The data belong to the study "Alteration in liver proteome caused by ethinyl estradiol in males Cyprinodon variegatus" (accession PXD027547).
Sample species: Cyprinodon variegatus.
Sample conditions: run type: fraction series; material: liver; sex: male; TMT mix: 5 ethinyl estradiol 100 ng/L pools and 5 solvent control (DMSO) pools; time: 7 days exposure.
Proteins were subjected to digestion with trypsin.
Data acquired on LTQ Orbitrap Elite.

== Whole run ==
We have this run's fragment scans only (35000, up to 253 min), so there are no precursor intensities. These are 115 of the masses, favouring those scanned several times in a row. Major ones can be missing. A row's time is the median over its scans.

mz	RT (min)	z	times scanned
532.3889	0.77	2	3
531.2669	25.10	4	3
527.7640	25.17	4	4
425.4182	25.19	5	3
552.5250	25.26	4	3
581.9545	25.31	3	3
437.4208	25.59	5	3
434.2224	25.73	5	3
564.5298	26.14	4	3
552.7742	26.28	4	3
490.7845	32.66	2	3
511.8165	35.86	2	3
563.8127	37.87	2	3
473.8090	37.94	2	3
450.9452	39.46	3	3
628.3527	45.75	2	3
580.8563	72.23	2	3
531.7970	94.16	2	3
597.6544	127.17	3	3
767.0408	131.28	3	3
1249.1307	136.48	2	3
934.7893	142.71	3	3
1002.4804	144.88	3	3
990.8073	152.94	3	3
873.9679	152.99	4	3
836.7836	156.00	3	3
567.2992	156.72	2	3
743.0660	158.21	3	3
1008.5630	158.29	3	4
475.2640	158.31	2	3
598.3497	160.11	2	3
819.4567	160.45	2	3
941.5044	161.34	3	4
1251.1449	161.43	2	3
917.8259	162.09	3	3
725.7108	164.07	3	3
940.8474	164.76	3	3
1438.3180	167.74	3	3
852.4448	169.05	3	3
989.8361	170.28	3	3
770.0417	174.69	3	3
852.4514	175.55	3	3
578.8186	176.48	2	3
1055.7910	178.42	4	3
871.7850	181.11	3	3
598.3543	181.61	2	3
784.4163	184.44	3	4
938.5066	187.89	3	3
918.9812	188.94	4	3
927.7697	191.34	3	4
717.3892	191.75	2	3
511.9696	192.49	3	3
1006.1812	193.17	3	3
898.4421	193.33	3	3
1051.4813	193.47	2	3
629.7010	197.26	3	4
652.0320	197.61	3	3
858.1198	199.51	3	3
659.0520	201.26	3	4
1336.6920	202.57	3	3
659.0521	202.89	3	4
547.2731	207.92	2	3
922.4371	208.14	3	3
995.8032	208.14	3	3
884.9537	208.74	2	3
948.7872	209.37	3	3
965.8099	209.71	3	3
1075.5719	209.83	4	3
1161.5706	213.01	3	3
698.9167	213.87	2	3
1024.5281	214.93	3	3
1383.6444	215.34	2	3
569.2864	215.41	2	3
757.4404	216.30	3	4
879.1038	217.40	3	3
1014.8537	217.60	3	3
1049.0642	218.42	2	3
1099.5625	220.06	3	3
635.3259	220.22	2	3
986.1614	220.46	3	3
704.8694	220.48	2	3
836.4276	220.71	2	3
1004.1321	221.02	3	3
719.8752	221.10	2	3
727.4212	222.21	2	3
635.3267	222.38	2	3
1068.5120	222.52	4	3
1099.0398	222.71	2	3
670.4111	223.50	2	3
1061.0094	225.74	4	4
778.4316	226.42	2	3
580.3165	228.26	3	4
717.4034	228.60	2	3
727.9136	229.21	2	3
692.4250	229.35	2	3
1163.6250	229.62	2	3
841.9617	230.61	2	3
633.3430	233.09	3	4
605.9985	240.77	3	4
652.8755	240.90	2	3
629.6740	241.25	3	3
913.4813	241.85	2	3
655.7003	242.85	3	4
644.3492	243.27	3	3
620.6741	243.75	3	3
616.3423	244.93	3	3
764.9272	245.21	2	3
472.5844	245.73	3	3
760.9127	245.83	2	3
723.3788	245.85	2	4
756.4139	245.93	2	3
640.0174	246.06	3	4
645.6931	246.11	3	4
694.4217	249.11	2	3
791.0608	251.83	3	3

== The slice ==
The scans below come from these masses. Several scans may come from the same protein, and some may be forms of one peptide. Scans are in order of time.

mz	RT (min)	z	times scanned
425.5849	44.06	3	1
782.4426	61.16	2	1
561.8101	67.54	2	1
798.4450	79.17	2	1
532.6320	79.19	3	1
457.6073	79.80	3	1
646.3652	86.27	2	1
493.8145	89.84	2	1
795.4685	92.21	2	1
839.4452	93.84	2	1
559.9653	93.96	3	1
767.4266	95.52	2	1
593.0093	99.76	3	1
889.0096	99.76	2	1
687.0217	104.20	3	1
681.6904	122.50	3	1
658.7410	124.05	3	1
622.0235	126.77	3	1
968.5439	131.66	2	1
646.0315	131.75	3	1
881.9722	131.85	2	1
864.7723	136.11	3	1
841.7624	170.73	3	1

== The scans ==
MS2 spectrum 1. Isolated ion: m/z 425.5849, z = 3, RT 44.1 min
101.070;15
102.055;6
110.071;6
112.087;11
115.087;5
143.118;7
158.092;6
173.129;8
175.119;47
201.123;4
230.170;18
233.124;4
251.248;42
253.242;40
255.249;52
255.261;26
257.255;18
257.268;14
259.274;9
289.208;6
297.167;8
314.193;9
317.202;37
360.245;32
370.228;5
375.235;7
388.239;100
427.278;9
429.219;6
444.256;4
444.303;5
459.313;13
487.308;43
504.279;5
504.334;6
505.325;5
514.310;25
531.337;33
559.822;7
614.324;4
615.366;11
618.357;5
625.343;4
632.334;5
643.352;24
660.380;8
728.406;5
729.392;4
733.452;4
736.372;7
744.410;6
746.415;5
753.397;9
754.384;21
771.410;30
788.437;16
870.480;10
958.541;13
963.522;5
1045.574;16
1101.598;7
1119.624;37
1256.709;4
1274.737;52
Peaks accounted for:
imm Q	101.070
imm E	102.055
imm R-NH3	112.087
y1-NH3	158.092
int(SL-CO)	173.129
y1	175.119
int(SL)	201.123
whole tag	230.170
a1	289.208
y2-NH3	314.193
b1	317.202
a2	360.245
b2-H2O	370.228
b2	388.239
y3-NH3	427.278
y7^2+	444.256
y3	444.303
a3	459.313
b3	487.308
y4-NH3	514.310
y4	531.337
b4	615.366
y5-NH3	643.352
y5	660.380
b5	744.410
y6-NH3	771.410
y6	788.437
y7-NH3	870.480
y8	958.541
precursor	1274.737
Sequence: (+229.16)-SAVQESLRR
Probability correct: 99%
Source protein: Urocanate hydratase (A0A3Q2CGQ3)

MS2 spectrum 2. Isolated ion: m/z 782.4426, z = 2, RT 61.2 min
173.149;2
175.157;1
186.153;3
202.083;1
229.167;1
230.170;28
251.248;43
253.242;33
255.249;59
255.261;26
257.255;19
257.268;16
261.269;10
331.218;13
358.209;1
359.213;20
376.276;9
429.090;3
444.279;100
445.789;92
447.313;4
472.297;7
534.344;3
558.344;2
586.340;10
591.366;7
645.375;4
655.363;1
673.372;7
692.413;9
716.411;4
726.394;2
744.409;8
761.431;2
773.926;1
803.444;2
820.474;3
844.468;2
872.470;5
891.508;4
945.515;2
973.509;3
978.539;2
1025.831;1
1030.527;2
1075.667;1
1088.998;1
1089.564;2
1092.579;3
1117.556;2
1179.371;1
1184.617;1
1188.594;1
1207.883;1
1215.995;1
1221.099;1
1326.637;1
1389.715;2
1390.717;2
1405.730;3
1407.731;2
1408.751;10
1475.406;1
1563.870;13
Peaks accounted for:
whole tag	230.170
a1	331.218
b1	359.213
y1	376.276
y2	447.313
b2	472.297
y3	534.344
a3	558.344
b3	586.340
y4	591.366
a4	645.375
b4-H2O	655.363
b4	673.372
y5	692.413
a5	716.411
b5-H2O	726.394
b5	744.409
precursor-NH3^2+	773.926
y6-NH3	803.444
y6	820.474
a6	844.468
b6	872.470
y7	891.508
a7	945.515
b7	973.509
y8	978.539
b8	1030.527
y9	1092.579
precursor	1563.870
Sequence: (+229.16)-ELNSAQTGSAK(+229.16)
Probability correct: 99%
Source protein: E1 ubiquitin-activating enzyme (A0A3Q2E156)

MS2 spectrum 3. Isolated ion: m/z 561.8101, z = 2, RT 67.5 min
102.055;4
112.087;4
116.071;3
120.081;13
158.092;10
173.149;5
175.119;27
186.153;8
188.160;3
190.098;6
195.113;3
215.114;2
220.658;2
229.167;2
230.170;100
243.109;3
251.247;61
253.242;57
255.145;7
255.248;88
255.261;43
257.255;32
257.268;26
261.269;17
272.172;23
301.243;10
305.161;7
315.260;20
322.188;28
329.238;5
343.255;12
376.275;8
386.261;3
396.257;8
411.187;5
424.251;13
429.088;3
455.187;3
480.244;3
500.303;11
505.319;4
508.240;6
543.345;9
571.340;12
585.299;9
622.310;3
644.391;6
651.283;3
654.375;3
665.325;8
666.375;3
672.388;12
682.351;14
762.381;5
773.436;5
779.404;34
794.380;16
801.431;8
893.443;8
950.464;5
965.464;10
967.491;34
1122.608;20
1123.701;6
Peaks accounted for:
imm E	102.055
imm R-NH3	112.087
imm F	120.081
y1-NH3	158.092
y1	175.119
whole tag	230.170
a1	301.243
y2-NH3	305.161
y2	322.188
b1	329.238
b2	386.261
b4	500.303
a5	543.345
b5	571.340
a6	644.391
b6-H2O	654.375
b6	672.388
a7	773.436
y8	794.380
b7	801.431
precursor	1122.608
Sequence: (+229.16)-VGGGATEFR
Probability correct: 99%
Source protein: Urocanate hydratase (A0A3Q2CGQ3)

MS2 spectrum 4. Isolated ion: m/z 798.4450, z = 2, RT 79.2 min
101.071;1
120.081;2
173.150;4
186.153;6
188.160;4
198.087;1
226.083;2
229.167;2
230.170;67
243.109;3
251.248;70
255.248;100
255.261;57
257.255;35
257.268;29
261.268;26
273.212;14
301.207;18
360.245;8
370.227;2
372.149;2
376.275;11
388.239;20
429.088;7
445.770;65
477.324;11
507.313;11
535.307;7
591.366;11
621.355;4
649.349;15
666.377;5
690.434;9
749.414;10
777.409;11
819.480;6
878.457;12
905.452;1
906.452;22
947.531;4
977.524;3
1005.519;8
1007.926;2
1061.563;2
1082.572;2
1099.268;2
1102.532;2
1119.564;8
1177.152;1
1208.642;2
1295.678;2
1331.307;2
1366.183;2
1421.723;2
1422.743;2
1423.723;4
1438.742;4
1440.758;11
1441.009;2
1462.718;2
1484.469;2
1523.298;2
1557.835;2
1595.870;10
Peaks accounted for:
imm Q	101.071
imm F	120.081
whole tag	230.170
a1	273.212
b1	301.207
a2	360.245
b2-H2O	370.227
int(NQE)	372.149
y1	376.275
b2	388.239
y2	477.324
a3	507.313
b3	535.307
y3	591.366
a4	621.355
b4	649.349
y4	690.434
a5	749.414
b5	777.409
y5	819.480
a6	878.457
b6	906.452
y6	947.531
a7	977.524
b7	1005.519
b8-NH3	1102.532
b8	1119.564
y8	1208.642
y9	1295.678
precursor	1595.870
Sequence: (+229.16)-ASFNQEVNTK(+229.16)
Probability correct: 99%
Source protein: Flotillin (FLOT2, A0A3Q2CZG6)

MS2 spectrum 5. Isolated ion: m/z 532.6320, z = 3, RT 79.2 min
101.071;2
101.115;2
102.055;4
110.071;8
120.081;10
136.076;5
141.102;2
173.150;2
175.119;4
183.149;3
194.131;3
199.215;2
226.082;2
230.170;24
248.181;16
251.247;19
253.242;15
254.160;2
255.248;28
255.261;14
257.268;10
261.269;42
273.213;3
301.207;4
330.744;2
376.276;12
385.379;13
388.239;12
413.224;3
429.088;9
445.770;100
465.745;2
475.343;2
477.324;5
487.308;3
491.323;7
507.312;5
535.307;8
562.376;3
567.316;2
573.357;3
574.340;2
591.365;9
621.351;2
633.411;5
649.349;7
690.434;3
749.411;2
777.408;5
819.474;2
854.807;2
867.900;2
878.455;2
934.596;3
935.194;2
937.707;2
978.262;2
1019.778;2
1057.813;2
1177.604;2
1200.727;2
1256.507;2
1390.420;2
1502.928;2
The same neutral mass as scan 4, in a different charge state and at about the same time. Shared peaks include scan 4's b3, b4, b5, y1, y2, y3, y4 and y5.
Peaks accounted for:
imm Q	101.071
imm E	102.055
imm F	120.081
whole tag	230.170
a1	273.213
b1	301.207
y1	376.276
b2	388.239
y2	477.324
a3	507.312
b3	535.307
y3-H2O	573.357
y3-NH3	574.340
y3	591.365
a4	621.351
b4	649.349
y4	690.434
a5	749.411
b5	777.408
y5	819.474
Sequence: (+229.16)-ASFNQEVNTK(+229.16)
Probability correct: 99%
Source protein: Flotillin (FLOT2, A0A3Q2CZG6)

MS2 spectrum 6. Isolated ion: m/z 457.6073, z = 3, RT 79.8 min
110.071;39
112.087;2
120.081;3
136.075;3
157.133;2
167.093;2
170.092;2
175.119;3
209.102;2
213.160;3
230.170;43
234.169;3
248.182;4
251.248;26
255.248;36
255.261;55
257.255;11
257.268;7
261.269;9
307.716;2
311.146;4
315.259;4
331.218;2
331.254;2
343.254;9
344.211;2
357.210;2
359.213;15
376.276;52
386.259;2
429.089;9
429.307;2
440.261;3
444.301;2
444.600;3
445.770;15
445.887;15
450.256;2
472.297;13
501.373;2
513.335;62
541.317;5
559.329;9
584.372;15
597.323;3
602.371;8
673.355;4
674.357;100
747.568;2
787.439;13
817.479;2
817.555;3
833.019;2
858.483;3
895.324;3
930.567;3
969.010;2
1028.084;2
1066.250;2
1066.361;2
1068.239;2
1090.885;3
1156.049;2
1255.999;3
Peaks accounted for:
imm H	110.071
int(AH)	209.102
whole tag	230.170
a1	331.218
b1	359.213
y1	376.276
a2	444.301
b2	472.297
y2	513.335
b3-H2O	541.317
b3	559.329
y3	584.372
b4	674.357
b5	787.439
b6	858.483
Sequence: (+229.16)-ELSDIAHK(+229.16)
Probability correct: 99%
Source protein: Fructose-bisphosphate aldolase (A0A3Q2DUR0)

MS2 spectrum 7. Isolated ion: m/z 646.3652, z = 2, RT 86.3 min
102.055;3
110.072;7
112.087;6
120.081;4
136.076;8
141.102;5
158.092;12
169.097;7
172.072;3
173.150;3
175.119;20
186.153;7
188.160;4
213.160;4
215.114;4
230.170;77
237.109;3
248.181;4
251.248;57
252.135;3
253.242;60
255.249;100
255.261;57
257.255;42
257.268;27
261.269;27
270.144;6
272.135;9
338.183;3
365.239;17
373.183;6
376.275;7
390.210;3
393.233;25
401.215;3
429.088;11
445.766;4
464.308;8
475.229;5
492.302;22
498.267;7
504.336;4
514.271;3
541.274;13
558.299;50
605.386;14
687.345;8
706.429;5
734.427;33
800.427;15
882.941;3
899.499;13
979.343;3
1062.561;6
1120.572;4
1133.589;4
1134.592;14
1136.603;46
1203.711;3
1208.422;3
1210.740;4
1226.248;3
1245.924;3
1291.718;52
Peaks accounted for:
imm E	102.055
imm R-NH3	112.087
imm Y	136.076
y1-NH3	158.092
y1	175.119
y2-NH3	215.114
whole tag	230.170
int(PAT-H2O)	252.135
int(PAT)	270.144
y3-NH3	272.135
a1	365.239
y4-NH3	373.183
y4	390.210
b1	393.233
a2	464.308
b2	492.302
y6-NH3	541.274
y6	558.299
b3	605.386
y7	687.345
a4	706.429
b4	734.427
y8	800.427
y9	899.499
precursor	1291.718
Sequence: (+229.16)-YVLEPATGGR
Probability correct: 99%
Source protein: ATPase family AAA domain containing 3A (A0A3Q2EJQ0)

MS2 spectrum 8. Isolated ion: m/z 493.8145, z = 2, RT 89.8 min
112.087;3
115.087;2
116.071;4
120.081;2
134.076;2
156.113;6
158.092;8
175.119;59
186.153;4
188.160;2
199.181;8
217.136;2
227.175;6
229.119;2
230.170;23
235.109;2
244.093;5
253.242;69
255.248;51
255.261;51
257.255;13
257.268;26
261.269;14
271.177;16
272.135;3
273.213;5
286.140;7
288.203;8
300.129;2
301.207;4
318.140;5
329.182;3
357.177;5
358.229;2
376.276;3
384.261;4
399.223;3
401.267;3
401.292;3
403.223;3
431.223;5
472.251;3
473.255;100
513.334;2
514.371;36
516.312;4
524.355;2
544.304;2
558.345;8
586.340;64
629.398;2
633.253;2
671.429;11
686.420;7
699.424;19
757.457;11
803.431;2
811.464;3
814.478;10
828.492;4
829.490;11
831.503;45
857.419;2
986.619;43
Peaks accounted for:
imm R-NH3	112.087
y1-NH3	158.092
y1	175.119
int(LI-CO)	199.181
int(LI)	227.175
int(DL)	229.119
whole tag	230.170
y2-NH3	271.177
a1	273.213
int(GDL)	286.140
y2	288.203
b1	301.207
b2	358.229
y3-NH3	384.261
int(GDLI)	399.223
y3	401.292
b3	473.255
y4	514.371
a4	558.345
b4	586.340
y5	629.398
a5	671.429
y6	686.420
b5	699.424
precursor	986.619
Sequence: (+229.16)-AGDLIIR
Probability correct: 99%
Source protein: DELTA-stichotoxin-Hmg2b-like (A0A3Q2CMT3)

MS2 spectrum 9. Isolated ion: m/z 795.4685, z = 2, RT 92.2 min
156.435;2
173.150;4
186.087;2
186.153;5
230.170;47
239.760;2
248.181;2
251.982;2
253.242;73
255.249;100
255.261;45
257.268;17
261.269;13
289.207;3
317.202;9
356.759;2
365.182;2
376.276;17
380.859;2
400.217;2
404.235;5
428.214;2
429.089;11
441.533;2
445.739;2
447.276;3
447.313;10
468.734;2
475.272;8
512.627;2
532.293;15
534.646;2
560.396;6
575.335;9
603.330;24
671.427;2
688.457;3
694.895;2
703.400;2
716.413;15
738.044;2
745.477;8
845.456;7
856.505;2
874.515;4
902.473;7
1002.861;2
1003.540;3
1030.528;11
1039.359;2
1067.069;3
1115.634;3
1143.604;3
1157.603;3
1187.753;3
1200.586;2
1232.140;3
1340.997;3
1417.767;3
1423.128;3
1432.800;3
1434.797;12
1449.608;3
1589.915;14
Peaks accounted for:
whole tag	230.170
a1	289.207
b1	317.202
y1	376.276
b2	404.235
int(LEGQ)	428.214
a3	447.276
y2	447.313
b3	475.272
b4	532.293
y3	560.396
a5	575.335
b5	603.330
y4-NH3	671.427
y4	688.457
b6	716.413
y5	745.477
b7	845.456
y6-H2O	856.505
y6	874.515
b8	902.473
b9	1030.528
precursor	1589.915
Sequence: (+229.16)-SSAGALEGQLAK(+229.16)
Probability correct: 99%
Source protein: Cathepsin K (A0A3Q2DBK8)

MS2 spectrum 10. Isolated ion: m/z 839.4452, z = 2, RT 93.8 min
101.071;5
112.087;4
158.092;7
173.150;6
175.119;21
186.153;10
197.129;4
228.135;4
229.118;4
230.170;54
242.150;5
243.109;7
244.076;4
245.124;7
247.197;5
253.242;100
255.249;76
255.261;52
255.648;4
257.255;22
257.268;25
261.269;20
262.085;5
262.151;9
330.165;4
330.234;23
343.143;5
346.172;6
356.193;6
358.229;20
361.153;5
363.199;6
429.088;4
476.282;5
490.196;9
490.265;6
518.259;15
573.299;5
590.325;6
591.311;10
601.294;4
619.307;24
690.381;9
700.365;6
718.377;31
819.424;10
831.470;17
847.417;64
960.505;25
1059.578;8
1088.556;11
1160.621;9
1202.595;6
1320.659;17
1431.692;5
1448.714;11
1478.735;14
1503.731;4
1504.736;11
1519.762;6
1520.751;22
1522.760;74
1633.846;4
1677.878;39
Peaks accounted for:
imm Q	101.071
imm R-NH3	112.087
y1-NH3	158.092
y1	175.119
whole tag	230.170
y2-NH3	245.124
y2	262.151
int(TVE)	330.165
a1	330.234
int(C(+57.02)TV-H2O)	343.143
y3-NH3	346.172
int(IQN)	356.193
b1	358.229
int(C(+57.02)TV)	361.153
y3	363.199
y4	476.282
int(C(+57.02)TVE)	490.196
a2	490.265
b2	518.259
y5-NH3	573.299
y5	590.325
a3	591.311
b3-H2O	601.294
b3	619.307
a4	690.381
b4-H2O	700.365
b4	718.377
a5	819.424
y7	831.470
b5	847.417
b6	960.505
y9	1059.578
b7	1088.556
y10	1160.621
b8	1202.595
y11	1320.659
precursor	1677.878
Sequence: (+229.16)-QC(+57.02)TVEIQNLTSR
Probability correct: 99%
Source protein: DELTA-stichotoxin-Hmg2b-like (A0A3Q2CMT3)

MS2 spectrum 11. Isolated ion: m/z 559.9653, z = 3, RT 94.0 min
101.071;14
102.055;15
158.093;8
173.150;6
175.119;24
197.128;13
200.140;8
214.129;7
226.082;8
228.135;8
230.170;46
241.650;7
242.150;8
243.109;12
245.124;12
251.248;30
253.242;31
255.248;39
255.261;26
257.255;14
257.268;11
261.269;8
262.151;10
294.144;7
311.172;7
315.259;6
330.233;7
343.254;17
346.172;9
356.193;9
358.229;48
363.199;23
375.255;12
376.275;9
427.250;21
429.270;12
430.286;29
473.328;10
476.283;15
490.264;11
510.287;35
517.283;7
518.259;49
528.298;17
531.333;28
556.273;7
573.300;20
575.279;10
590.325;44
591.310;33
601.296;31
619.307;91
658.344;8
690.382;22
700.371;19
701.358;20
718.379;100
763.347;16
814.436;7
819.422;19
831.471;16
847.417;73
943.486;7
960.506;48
Same neutral mass as scan 10, in a different charge state and at about the same time. Recurring here: that scan's b5, b6, y1, y2, y3, y4, y5 and y7.
Peaks accounted for:
imm Q	101.071
imm E	102.055
y1-NH3	158.093
y1	175.119
int(NL-CO)	200.140
int(NL)	228.135
whole tag	230.170
int(IQ)	242.150
int(QN)	243.109
y2-NH3	245.124
y2	262.151
a1	330.233
y3-NH3	346.172
int(IQN)	356.193
b1	358.229
y3	363.199
y4	476.283
a2	490.264
b2	518.259
y5-NH3	573.300
y5	590.325
a3	591.310
b3-H2O	601.296
b3	619.307
a4	690.382
b4-H2O	700.371
b4	718.379
y7-NH3	814.436
a5	819.422
y7	831.471
b5	847.417
b6	960.506
Sequence: (+229.16)-QC(+57.02)TVEIQNLTSR
Probability correct: 99%
Source protein: DELTA-stichotoxin-Hmg2b-like (A0A3Q2CMT3)

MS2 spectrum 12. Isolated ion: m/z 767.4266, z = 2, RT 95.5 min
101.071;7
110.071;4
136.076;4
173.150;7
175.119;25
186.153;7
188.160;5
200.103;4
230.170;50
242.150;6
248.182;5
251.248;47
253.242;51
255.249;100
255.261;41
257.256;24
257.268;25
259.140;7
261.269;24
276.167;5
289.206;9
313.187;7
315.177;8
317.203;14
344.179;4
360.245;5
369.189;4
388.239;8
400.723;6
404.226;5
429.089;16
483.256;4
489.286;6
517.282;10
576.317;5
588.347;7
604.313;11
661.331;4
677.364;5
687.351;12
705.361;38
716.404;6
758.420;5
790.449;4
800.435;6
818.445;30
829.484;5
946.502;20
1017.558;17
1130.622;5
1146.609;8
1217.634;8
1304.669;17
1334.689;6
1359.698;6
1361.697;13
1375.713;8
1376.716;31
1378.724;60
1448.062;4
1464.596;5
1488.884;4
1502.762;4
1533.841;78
Peaks accounted for:
imm Q	101.071
y1	175.119
whole tag	230.170
y2-NH3	259.140
y2	276.167
a1	289.206
int(LQA)	313.187
b1	317.203
a2	360.245
b2	388.239
y3	404.226
a3	489.286
b3	517.282
a4	576.317
y5	588.347
b4	604.313
a5	677.364
b5-H2O	687.351
b5	705.361
y6	716.404
precursor-H2O^2+	758.420
a6	790.449
b6-H2O	800.435
b6	818.445
y7	829.484
b7	946.502
b9	1130.622
y10	1146.609
precursor	1533.841
Sequence: (+229.16)-SAESTLQALQTR
Probability correct: 99%
Source protein: Myotubularin related protein 6 (A0A3Q2DPX0)

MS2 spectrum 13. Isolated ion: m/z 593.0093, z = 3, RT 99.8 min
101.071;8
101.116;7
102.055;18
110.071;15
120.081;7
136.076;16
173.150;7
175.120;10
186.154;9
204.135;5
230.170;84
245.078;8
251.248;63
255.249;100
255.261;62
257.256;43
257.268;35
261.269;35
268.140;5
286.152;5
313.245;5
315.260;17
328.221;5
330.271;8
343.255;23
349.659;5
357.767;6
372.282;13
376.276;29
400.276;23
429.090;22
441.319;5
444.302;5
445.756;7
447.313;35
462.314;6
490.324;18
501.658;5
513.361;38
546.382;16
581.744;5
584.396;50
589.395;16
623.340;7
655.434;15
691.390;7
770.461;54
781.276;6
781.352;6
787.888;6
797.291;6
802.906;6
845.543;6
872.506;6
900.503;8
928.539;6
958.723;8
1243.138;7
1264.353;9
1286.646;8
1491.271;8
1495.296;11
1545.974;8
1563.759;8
Peaks accounted for:
imm E	102.055
whole tag	230.170
a2	372.282
y1	376.276
b2	400.276
y2	447.313
b3	513.361
y3	546.382
b4	584.396
b5	655.434
b6	770.461
Sequence: (+229.16)-GILAADESTGSVAK(+229.16)
Probability correct: 98%
Source protein: Fructose-bisphosphate aldolase (A0A3Q2DUR0)

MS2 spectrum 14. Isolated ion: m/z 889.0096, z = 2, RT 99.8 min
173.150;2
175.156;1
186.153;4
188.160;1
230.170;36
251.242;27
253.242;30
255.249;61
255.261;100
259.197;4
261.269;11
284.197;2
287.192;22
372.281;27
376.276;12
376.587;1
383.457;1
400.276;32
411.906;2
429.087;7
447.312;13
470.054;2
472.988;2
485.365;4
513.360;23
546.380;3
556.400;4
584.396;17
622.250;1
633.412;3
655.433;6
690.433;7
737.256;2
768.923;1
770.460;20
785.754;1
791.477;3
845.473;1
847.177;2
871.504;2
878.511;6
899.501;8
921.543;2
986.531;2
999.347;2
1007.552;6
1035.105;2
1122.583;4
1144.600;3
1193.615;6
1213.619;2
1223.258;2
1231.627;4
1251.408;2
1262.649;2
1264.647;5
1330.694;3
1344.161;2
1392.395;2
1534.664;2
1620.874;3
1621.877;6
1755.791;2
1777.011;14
The same neutral mass as scan 13, in a different charge state and at about the same time. The peaks in common include scan 13's b2, b3, b4, b5, b6, y1, y2 and y3.
Peaks accounted for:
whole tag	230.170
a1	259.197
b1	287.192
a2	372.281
y1	376.276
b2	400.276
y2	447.312
a3	485.365
b3	513.360
y3	546.380
a4	556.400
b4	584.396
y4	633.412
b5	655.433
y5	690.433
b6	770.460
y6	791.477
a7	871.504
y7	878.511
b7	899.501
b8	986.531
y8	1007.552
y9	1122.583
b10	1144.600
y10	1193.615
b11-H2O	1213.619
b11	1231.627
y11	1264.647
b12	1330.694
precursor	1777.011
Sequence: (+229.16)-GILAADESTGSVAK(+229.16)
Probability correct: 99%
Source protein: Fructose-bisphosphate aldolase (A0A3Q2DUR0)

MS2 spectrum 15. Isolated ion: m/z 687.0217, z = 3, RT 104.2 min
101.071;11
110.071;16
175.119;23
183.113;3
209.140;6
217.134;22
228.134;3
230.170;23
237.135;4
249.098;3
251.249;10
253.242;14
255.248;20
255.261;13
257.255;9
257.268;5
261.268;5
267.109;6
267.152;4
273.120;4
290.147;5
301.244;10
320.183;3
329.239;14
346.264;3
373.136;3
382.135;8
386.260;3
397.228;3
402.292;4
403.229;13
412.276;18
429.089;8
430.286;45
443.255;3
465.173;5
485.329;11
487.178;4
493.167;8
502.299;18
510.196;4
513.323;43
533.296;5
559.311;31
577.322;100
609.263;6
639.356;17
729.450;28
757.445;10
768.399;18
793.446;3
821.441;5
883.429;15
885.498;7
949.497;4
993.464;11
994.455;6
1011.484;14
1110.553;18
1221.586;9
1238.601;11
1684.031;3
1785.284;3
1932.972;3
Peaks accounted for:
imm Q	101.071
imm H	110.071
y1	175.119
int(HV-CO)	209.140
int(QV)	228.134
whole tag	230.170
int(HV)	237.135
int(EH-H2O)	249.098
int(EH)	267.109
y2-NH3	273.120
y2	290.147
a1	301.244
y5^2+	320.183
b1	329.239
int(QDE)	373.136
int(DEH)	382.135
a2	402.292
y3	403.229
b2-H2O	412.276
b2	430.286
y4	502.299
int(QDEH)	510.196
b3-CH4SO	513.323
b3-H2O	559.311
b3	577.322
y5	639.356
b5-CH4SO	757.445
y6	768.399
a5	793.446
b5	821.441
y7	883.429
b6-CH4SO	885.498
b6	949.497
y8-NH3	994.455
y8	1011.484
y9	1110.553
y10-NH3	1221.586
y10	1238.601
Sequence: (+229.16)-VTM(+15.99)PFQVQDEHVLDR
Probability correct: 99%
Source protein: Urocanate hydratase (A0A3Q2CGQ3)

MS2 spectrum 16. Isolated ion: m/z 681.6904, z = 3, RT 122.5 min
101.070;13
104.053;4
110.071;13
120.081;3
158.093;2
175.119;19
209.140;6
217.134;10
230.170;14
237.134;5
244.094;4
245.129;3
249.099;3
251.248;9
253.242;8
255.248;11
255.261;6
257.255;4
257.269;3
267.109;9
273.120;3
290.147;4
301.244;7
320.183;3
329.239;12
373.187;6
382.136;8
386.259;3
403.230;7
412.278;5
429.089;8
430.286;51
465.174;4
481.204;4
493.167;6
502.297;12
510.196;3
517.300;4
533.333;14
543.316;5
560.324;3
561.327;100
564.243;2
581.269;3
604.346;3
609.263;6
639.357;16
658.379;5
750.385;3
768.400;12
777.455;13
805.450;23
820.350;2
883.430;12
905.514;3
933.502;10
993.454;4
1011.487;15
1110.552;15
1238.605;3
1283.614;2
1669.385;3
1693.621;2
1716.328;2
Compared with scan 15, this peptide measures about 15.99 Da lighter. Recurring here: scan 15's y4, y5, y5^2+, y6, y7, y8, y9 and y10. Moved by the same mass: that scan's b3 to 561.327, b5 to 805.450, b6 to 933.502.
Peaks accounted for:
imm Q	101.070
imm M	104.053
imm H	110.071
imm F	120.081
y1-NH3	158.093
y1	175.119
int(HV-CO)	209.140
int(PF-CO)	217.134
whole tag	230.170
int(HV)	237.134
int(QD)	244.094
int(PF)	245.129
int(EH-H2O)	249.099
int(EH)	267.109
y2-NH3	273.120
y2	290.147
a1	301.244
y5^2+	320.183
b1	329.239
int(PFQ)	373.187
int(DEH)	382.136
y3	403.230
b2-H2O	412.278
b2	430.286
int(DEHV)	481.204
y4	502.297
int(QDEH)	510.196
a3	533.333
b3-H2O	543.316
b3	561.327
y5	639.357
b4	658.379
y6-H2O	750.385
y6	768.400
a5	777.455
b5	805.450
y7	883.430
a6	905.514
b6	933.502
y8	1011.487
y9	1110.552
y10	1238.605
Sequence: (+229.16)-VTMPFQVQDEHVLDR
Probability correct: 99%
Source protein: Urocanate hydratase (A0A3Q2CGQ3)

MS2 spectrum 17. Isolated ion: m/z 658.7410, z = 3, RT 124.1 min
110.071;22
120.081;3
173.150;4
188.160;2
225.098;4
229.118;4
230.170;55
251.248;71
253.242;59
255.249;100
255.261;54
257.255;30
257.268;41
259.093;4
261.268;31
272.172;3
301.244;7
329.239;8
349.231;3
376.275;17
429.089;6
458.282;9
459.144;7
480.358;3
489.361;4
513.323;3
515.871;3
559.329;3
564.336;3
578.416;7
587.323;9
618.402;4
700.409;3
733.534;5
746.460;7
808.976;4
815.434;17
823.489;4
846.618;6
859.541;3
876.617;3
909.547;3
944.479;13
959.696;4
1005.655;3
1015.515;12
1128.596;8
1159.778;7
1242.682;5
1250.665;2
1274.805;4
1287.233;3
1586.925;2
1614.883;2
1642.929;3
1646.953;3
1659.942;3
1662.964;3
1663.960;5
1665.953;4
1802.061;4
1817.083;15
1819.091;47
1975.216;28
Peaks accounted for:
whole tag	230.170
a1	301.244
b1	329.239
y1	376.275
b2	458.282
y4^2+	480.358
y5^2+	515.871
a3	559.329
b3	587.323
b4	700.409
y2	733.534
b5	815.434
y10^2+	823.489
y3	846.618
b6	944.479
y4	959.696
b7	1015.515
b8	1128.596
y6	1159.778
y7	1274.805
Sequence: (+229.16)-VEELDEALIK(+229.16)K(+229.16)
Probability correct: 99%
Source protein: E1 ubiquitin-activating enzyme (A0A3Q2E156)

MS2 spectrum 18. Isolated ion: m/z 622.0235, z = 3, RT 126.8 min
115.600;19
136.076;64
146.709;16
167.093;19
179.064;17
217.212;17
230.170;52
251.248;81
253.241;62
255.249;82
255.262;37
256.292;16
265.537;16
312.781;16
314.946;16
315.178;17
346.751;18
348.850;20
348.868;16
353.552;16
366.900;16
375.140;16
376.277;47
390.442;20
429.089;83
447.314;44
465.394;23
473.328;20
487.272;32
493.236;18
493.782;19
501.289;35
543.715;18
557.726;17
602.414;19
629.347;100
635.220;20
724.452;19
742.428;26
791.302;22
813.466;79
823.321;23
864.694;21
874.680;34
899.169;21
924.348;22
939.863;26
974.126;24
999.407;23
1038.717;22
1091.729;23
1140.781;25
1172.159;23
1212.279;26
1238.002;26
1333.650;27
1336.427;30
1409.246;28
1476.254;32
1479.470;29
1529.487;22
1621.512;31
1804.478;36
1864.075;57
Peaks accounted for:
imm Y	136.076
whole tag	230.170
y1	376.277
y2	447.314
b3	501.289
b4	629.347
b5	742.428
b6	813.466
Sequence: (+229.16)-AEAQLAYELQAAK(+229.16)
Probability correct: 99%
Source protein: Flotillin (FLOT2, A0A3Q2CZG6)

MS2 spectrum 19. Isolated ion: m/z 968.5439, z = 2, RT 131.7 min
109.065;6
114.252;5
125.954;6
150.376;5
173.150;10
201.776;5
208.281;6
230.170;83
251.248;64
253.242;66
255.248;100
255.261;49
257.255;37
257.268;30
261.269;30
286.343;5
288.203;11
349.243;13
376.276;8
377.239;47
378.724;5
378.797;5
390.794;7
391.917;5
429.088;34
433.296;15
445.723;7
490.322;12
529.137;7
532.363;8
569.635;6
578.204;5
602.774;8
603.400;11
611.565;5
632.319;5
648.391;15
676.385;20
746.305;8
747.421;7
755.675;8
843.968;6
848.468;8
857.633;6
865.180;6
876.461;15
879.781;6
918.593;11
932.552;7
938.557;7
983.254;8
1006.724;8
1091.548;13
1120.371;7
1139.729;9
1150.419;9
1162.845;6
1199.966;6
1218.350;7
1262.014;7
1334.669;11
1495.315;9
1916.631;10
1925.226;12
Peaks accounted for:
whole tag	230.170
a1	349.243
y1	376.276
b1	377.239
y2	433.296
b2	490.322
y3	532.363
y4	603.400
a4	648.391
b4	676.385
b5	747.421
a6	848.468
b6	876.461
y7	932.552
b9	1091.548
Sequence: (+229.16)-FIGEAEAGSIEAVGK(+229.16)
Probability correct: 99%
Source protein: Flotillin (FLOT2, A0A3Q2CZG6)

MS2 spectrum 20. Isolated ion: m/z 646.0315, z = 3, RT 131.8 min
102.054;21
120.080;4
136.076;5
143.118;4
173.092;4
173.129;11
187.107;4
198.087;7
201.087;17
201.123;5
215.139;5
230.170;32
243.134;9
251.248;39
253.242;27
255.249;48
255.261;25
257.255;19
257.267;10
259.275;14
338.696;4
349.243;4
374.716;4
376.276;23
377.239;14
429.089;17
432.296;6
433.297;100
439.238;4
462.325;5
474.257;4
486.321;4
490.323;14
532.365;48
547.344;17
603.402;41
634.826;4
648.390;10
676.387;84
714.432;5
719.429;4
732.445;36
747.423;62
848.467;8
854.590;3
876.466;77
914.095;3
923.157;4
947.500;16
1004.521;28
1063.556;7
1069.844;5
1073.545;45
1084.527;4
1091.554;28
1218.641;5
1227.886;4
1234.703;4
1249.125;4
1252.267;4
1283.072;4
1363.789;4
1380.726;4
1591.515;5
Same neutral mass as scan 19, at another charge and at about the same time. Shared peaks include that scan's b4, b5, b6, b9, y1, y2, y3 and y4.
Peaks accounted for:
imm E	102.054
imm F	120.080
int(EA-CO)	173.092
int(SI-CO)	173.129
int(EA)	201.087
int(SI)	201.123
int(IE-CO)	215.139
whole tag	230.170
int(IE)	243.134
a1	349.243
y1	376.276
b1	377.239
y2	433.297
a2	462.325
b2	490.323
y3	532.365
b3	547.344
y4	603.402
a4	648.390
b4	676.387
y5-H2O	714.432
a5	719.429
y5	732.445
b5	747.423
a6	848.467
b6	876.466
b7	947.500
b8	1004.521
a9	1063.556
b9-H2O	1073.545
b9	1091.554
Sequence: (+229.16)-FIGEAEAGSIEAVGK(+229.16)
Probability correct: 99%
Source protein: Flotillin (FLOT2, A0A3Q2CZG6)

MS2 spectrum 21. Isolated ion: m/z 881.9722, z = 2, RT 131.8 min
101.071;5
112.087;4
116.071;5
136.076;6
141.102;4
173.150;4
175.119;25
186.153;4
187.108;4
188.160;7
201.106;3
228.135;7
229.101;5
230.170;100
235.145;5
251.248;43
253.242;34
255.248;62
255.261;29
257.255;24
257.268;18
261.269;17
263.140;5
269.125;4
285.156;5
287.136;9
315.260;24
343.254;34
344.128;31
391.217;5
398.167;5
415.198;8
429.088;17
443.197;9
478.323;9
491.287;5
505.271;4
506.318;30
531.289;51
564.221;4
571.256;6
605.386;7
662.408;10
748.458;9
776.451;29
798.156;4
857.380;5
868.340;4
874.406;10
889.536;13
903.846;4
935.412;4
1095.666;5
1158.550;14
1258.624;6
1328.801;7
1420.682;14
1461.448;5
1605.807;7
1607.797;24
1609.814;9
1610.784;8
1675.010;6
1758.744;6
Peaks accounted for:
imm Q	101.071
imm R-NH3	112.087
imm Y	136.076
y1	175.119
whole tag	230.170
int(GNL)	285.156
y2-NH3	287.136
a1	315.260
b1	343.254
int(PMD)	344.128
y3-NH3	415.198
int(PMDV)	443.197
a2	478.323
b2	506.318
y4	531.289
int(PMDVQ)	571.256
b3	605.386
b4	662.408
a5	748.458
b5	776.451
y7-NH3	857.380
y7	874.406
b6	889.536
y10	1158.550
y12	1420.682
Sequence: (+229.16)-IYVGNLPMDVQER
Probability correct: 99%
Source protein: Serine/arginine-rich splicing factor 9 (A0A3Q2EHH1)

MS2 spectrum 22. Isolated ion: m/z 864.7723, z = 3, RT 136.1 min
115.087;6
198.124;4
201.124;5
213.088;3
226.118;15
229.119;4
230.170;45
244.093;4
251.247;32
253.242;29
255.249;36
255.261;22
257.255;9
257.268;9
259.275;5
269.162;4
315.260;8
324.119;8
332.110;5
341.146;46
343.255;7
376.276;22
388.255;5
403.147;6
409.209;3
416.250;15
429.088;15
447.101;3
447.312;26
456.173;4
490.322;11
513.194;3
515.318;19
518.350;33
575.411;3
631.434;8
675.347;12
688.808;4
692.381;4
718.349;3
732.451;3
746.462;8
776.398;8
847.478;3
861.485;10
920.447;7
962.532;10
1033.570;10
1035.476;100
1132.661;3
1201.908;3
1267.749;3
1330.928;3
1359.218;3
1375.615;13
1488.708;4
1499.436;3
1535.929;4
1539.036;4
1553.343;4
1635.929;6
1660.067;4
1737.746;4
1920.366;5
Peaks accounted for:
int(PQ-CO)	198.124
int(DL-CO)	201.124
int(DP)	213.088
int(PQ)	226.118
int(DL)	229.119
whole tag	230.170
int(QD)	244.093
int(TDD)	332.110
int(DPQ)	341.146
y1	376.276
a1	388.255
int(ATDD)	403.147
b1	416.250
y2	447.312
int(DPQD)	456.173
b2	515.318
y3	518.350
y4	631.434
b3	675.347
y5	746.462
b4	776.398
y6	861.485
b6	920.447
y7	962.532
y8	1033.570
b7	1035.476
b10	1375.615
b11	1488.708
Sequence: (+229.16)-WVC(+57.02)TSGDPQDLAATDDIAAK(+229.16)
Probability correct: 99%
Source protein: Urocanate hydratase (A0A3Q2CGQ3)

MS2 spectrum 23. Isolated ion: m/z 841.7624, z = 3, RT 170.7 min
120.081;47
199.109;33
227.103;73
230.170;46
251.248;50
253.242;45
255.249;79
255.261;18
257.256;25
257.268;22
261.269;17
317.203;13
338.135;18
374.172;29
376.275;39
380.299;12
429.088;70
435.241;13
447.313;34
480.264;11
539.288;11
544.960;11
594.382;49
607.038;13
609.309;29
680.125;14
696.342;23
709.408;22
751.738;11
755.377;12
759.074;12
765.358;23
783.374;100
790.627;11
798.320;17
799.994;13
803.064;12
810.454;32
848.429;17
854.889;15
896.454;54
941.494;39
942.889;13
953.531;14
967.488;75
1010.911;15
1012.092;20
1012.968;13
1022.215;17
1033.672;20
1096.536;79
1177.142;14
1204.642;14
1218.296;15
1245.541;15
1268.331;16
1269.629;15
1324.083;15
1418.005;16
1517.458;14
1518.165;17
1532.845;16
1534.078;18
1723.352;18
Peaks accounted for:
imm F	120.081
whole tag	230.170
b1	317.203
int(PEF)	374.172
y1	376.275
y2	447.313
b2	480.264
y3	594.382
b3	609.309
b4	696.342
y4	709.408
a5	755.377
b5-H2O	765.358
b5	783.374
y5	810.454
b6	896.454
y6	941.494
b7	967.488
b8	1096.536
Sequence: (+229.16)-SYESSLAEPEFIMTDFAK(+229.16)
Probability correct: 99%
Source protein: E1 ubiquitin-activating enzyme (A0A3Q2E156)

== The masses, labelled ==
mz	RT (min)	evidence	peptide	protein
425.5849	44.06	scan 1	(+229.16)-SAVQESLRR	Urocanate hydratase (A0A3Q2CGQ3)
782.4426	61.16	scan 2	(+229.16)-ELNSAQTGSAK(+229.16)	E1 ubiquitin-activating enzyme (A0A3Q2E156)
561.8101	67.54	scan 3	(+229.16)-VGGGATEFR	Urocanate hydratase (A0A3Q2CGQ3)
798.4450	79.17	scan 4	(+229.16)-ASFNQEVNTK(+229.16)	FLOT2
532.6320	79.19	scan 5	(+229.16)-ASFNQEVNTK(+229.16)	FLOT2
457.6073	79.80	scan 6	(+229.16)-ELSDIAHK(+229.16)	Fructose-bisphosphate aldolase (A0A3Q2DUR0)
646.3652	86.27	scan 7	(+229.16)-YVLEPATGGR	ATPase family AAA domain containing 3A (A0A3Q2EJQ0)
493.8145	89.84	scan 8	(+229.16)-AGDLIIR	DELTA-stichotoxin-Hmg2b-like (A0A3Q2CMT3)
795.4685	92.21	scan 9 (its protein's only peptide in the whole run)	(+229.16)-SSAGALEGQLAK(+229.16)	Cathepsin K (A0A3Q2DBK8) (rests on one peptide)
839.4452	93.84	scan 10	(+229.16)-QC(+57.02)TVEIQNLTSR	DELTA-stichotoxin-Hmg2b-like (A0A3Q2CMT3)
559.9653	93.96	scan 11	(+229.16)-QC(+57.02)TVEIQNLTSR	DELTA-stichotoxin-Hmg2b-like (A0A3Q2CMT3)
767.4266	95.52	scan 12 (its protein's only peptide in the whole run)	(+229.16)-SAESTLQALQTR	Myotubularin related protein 6 (A0A3Q2DPX0) (rests on one peptide)
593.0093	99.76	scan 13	(+229.16)-GILAADESTGSVAK(+229.16)	Fructose-bisphosphate aldolase (A0A3Q2DUR0)
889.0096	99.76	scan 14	(+229.16)-GILAADESTGSVAK(+229.16)	Fructose-bisphosphate aldolase (A0A3Q2DUR0)
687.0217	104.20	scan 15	(+229.16)-VTM(+15.99)PFQVQDEHVLDR	Urocanate hydratase (A0A3Q2CGQ3)
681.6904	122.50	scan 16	(+229.16)-VTMPFQVQDEHVLDR	Urocanate hydratase (A0A3Q2CGQ3)
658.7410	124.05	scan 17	(+229.16)-VEELDEALIK(+229.16)K(+229.16)	E1 ubiquitin-activating enzyme (A0A3Q2E156)
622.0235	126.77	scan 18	(+229.16)-AEAQLAYELQAAK(+229.16)	FLOT2
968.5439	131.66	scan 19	(+229.16)-FIGEAEAGSIEAVGK(+229.16)	FLOT2
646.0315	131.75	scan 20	(+229.16)-FIGEAEAGSIEAVGK(+229.16)	FLOT2
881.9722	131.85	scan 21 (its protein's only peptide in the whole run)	(+229.16)-IYVGNLPMDVQER	Serine/arginine-rich splicing factor 9 (A0A3Q2EHH1) (rests on one peptide)
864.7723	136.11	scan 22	(+229.16)-WVC(+57.02)TSGDPQDLAATDDIAAK(+229.16)	Urocanate hydratase (A0A3Q2CGQ3)
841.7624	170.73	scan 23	(+229.16)-SYESSLAEPEFIMTDFAK(+229.16)	E1 ubiquitin-activating enzyme (A0A3Q2E156)

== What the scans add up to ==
- Scans 1, 3, 15, 16 and 22: 4 peptides of Urocanate hydratase (A0A3Q2CGQ3). These scans cover residues 377-385, 421-429, 451-470 and 657-671 of its 675 residues.
- Scans 2, 17 and 23: 3 peptides of E1 ubiquitin-activating enzyme (A0A3Q2E156). These scans cover residues 305-322 and 364-385 of its 1057 residues.
- Scans 4, 5, 18, 19 and 20: 3 peptides of Flotillin (FLOT2, A0A3Q2CZG6). These scans cover residues 224-233, 235-247 and 321-335 of its 432 residues.
- Scans 6, 13 and 14: 2 peptides of Fructose-bisphosphate aldolase (A0A3Q2DUR0). These scans cover residues 15-22 and 29-42 of its 363 residues.
- Scans 8, 10 and 11: 2 peptides of DELTA-stichotoxin-Hmg2b-like (A0A3Q2CMT3). These scans cover residues 16-27 and 147-153 of its 171 residues.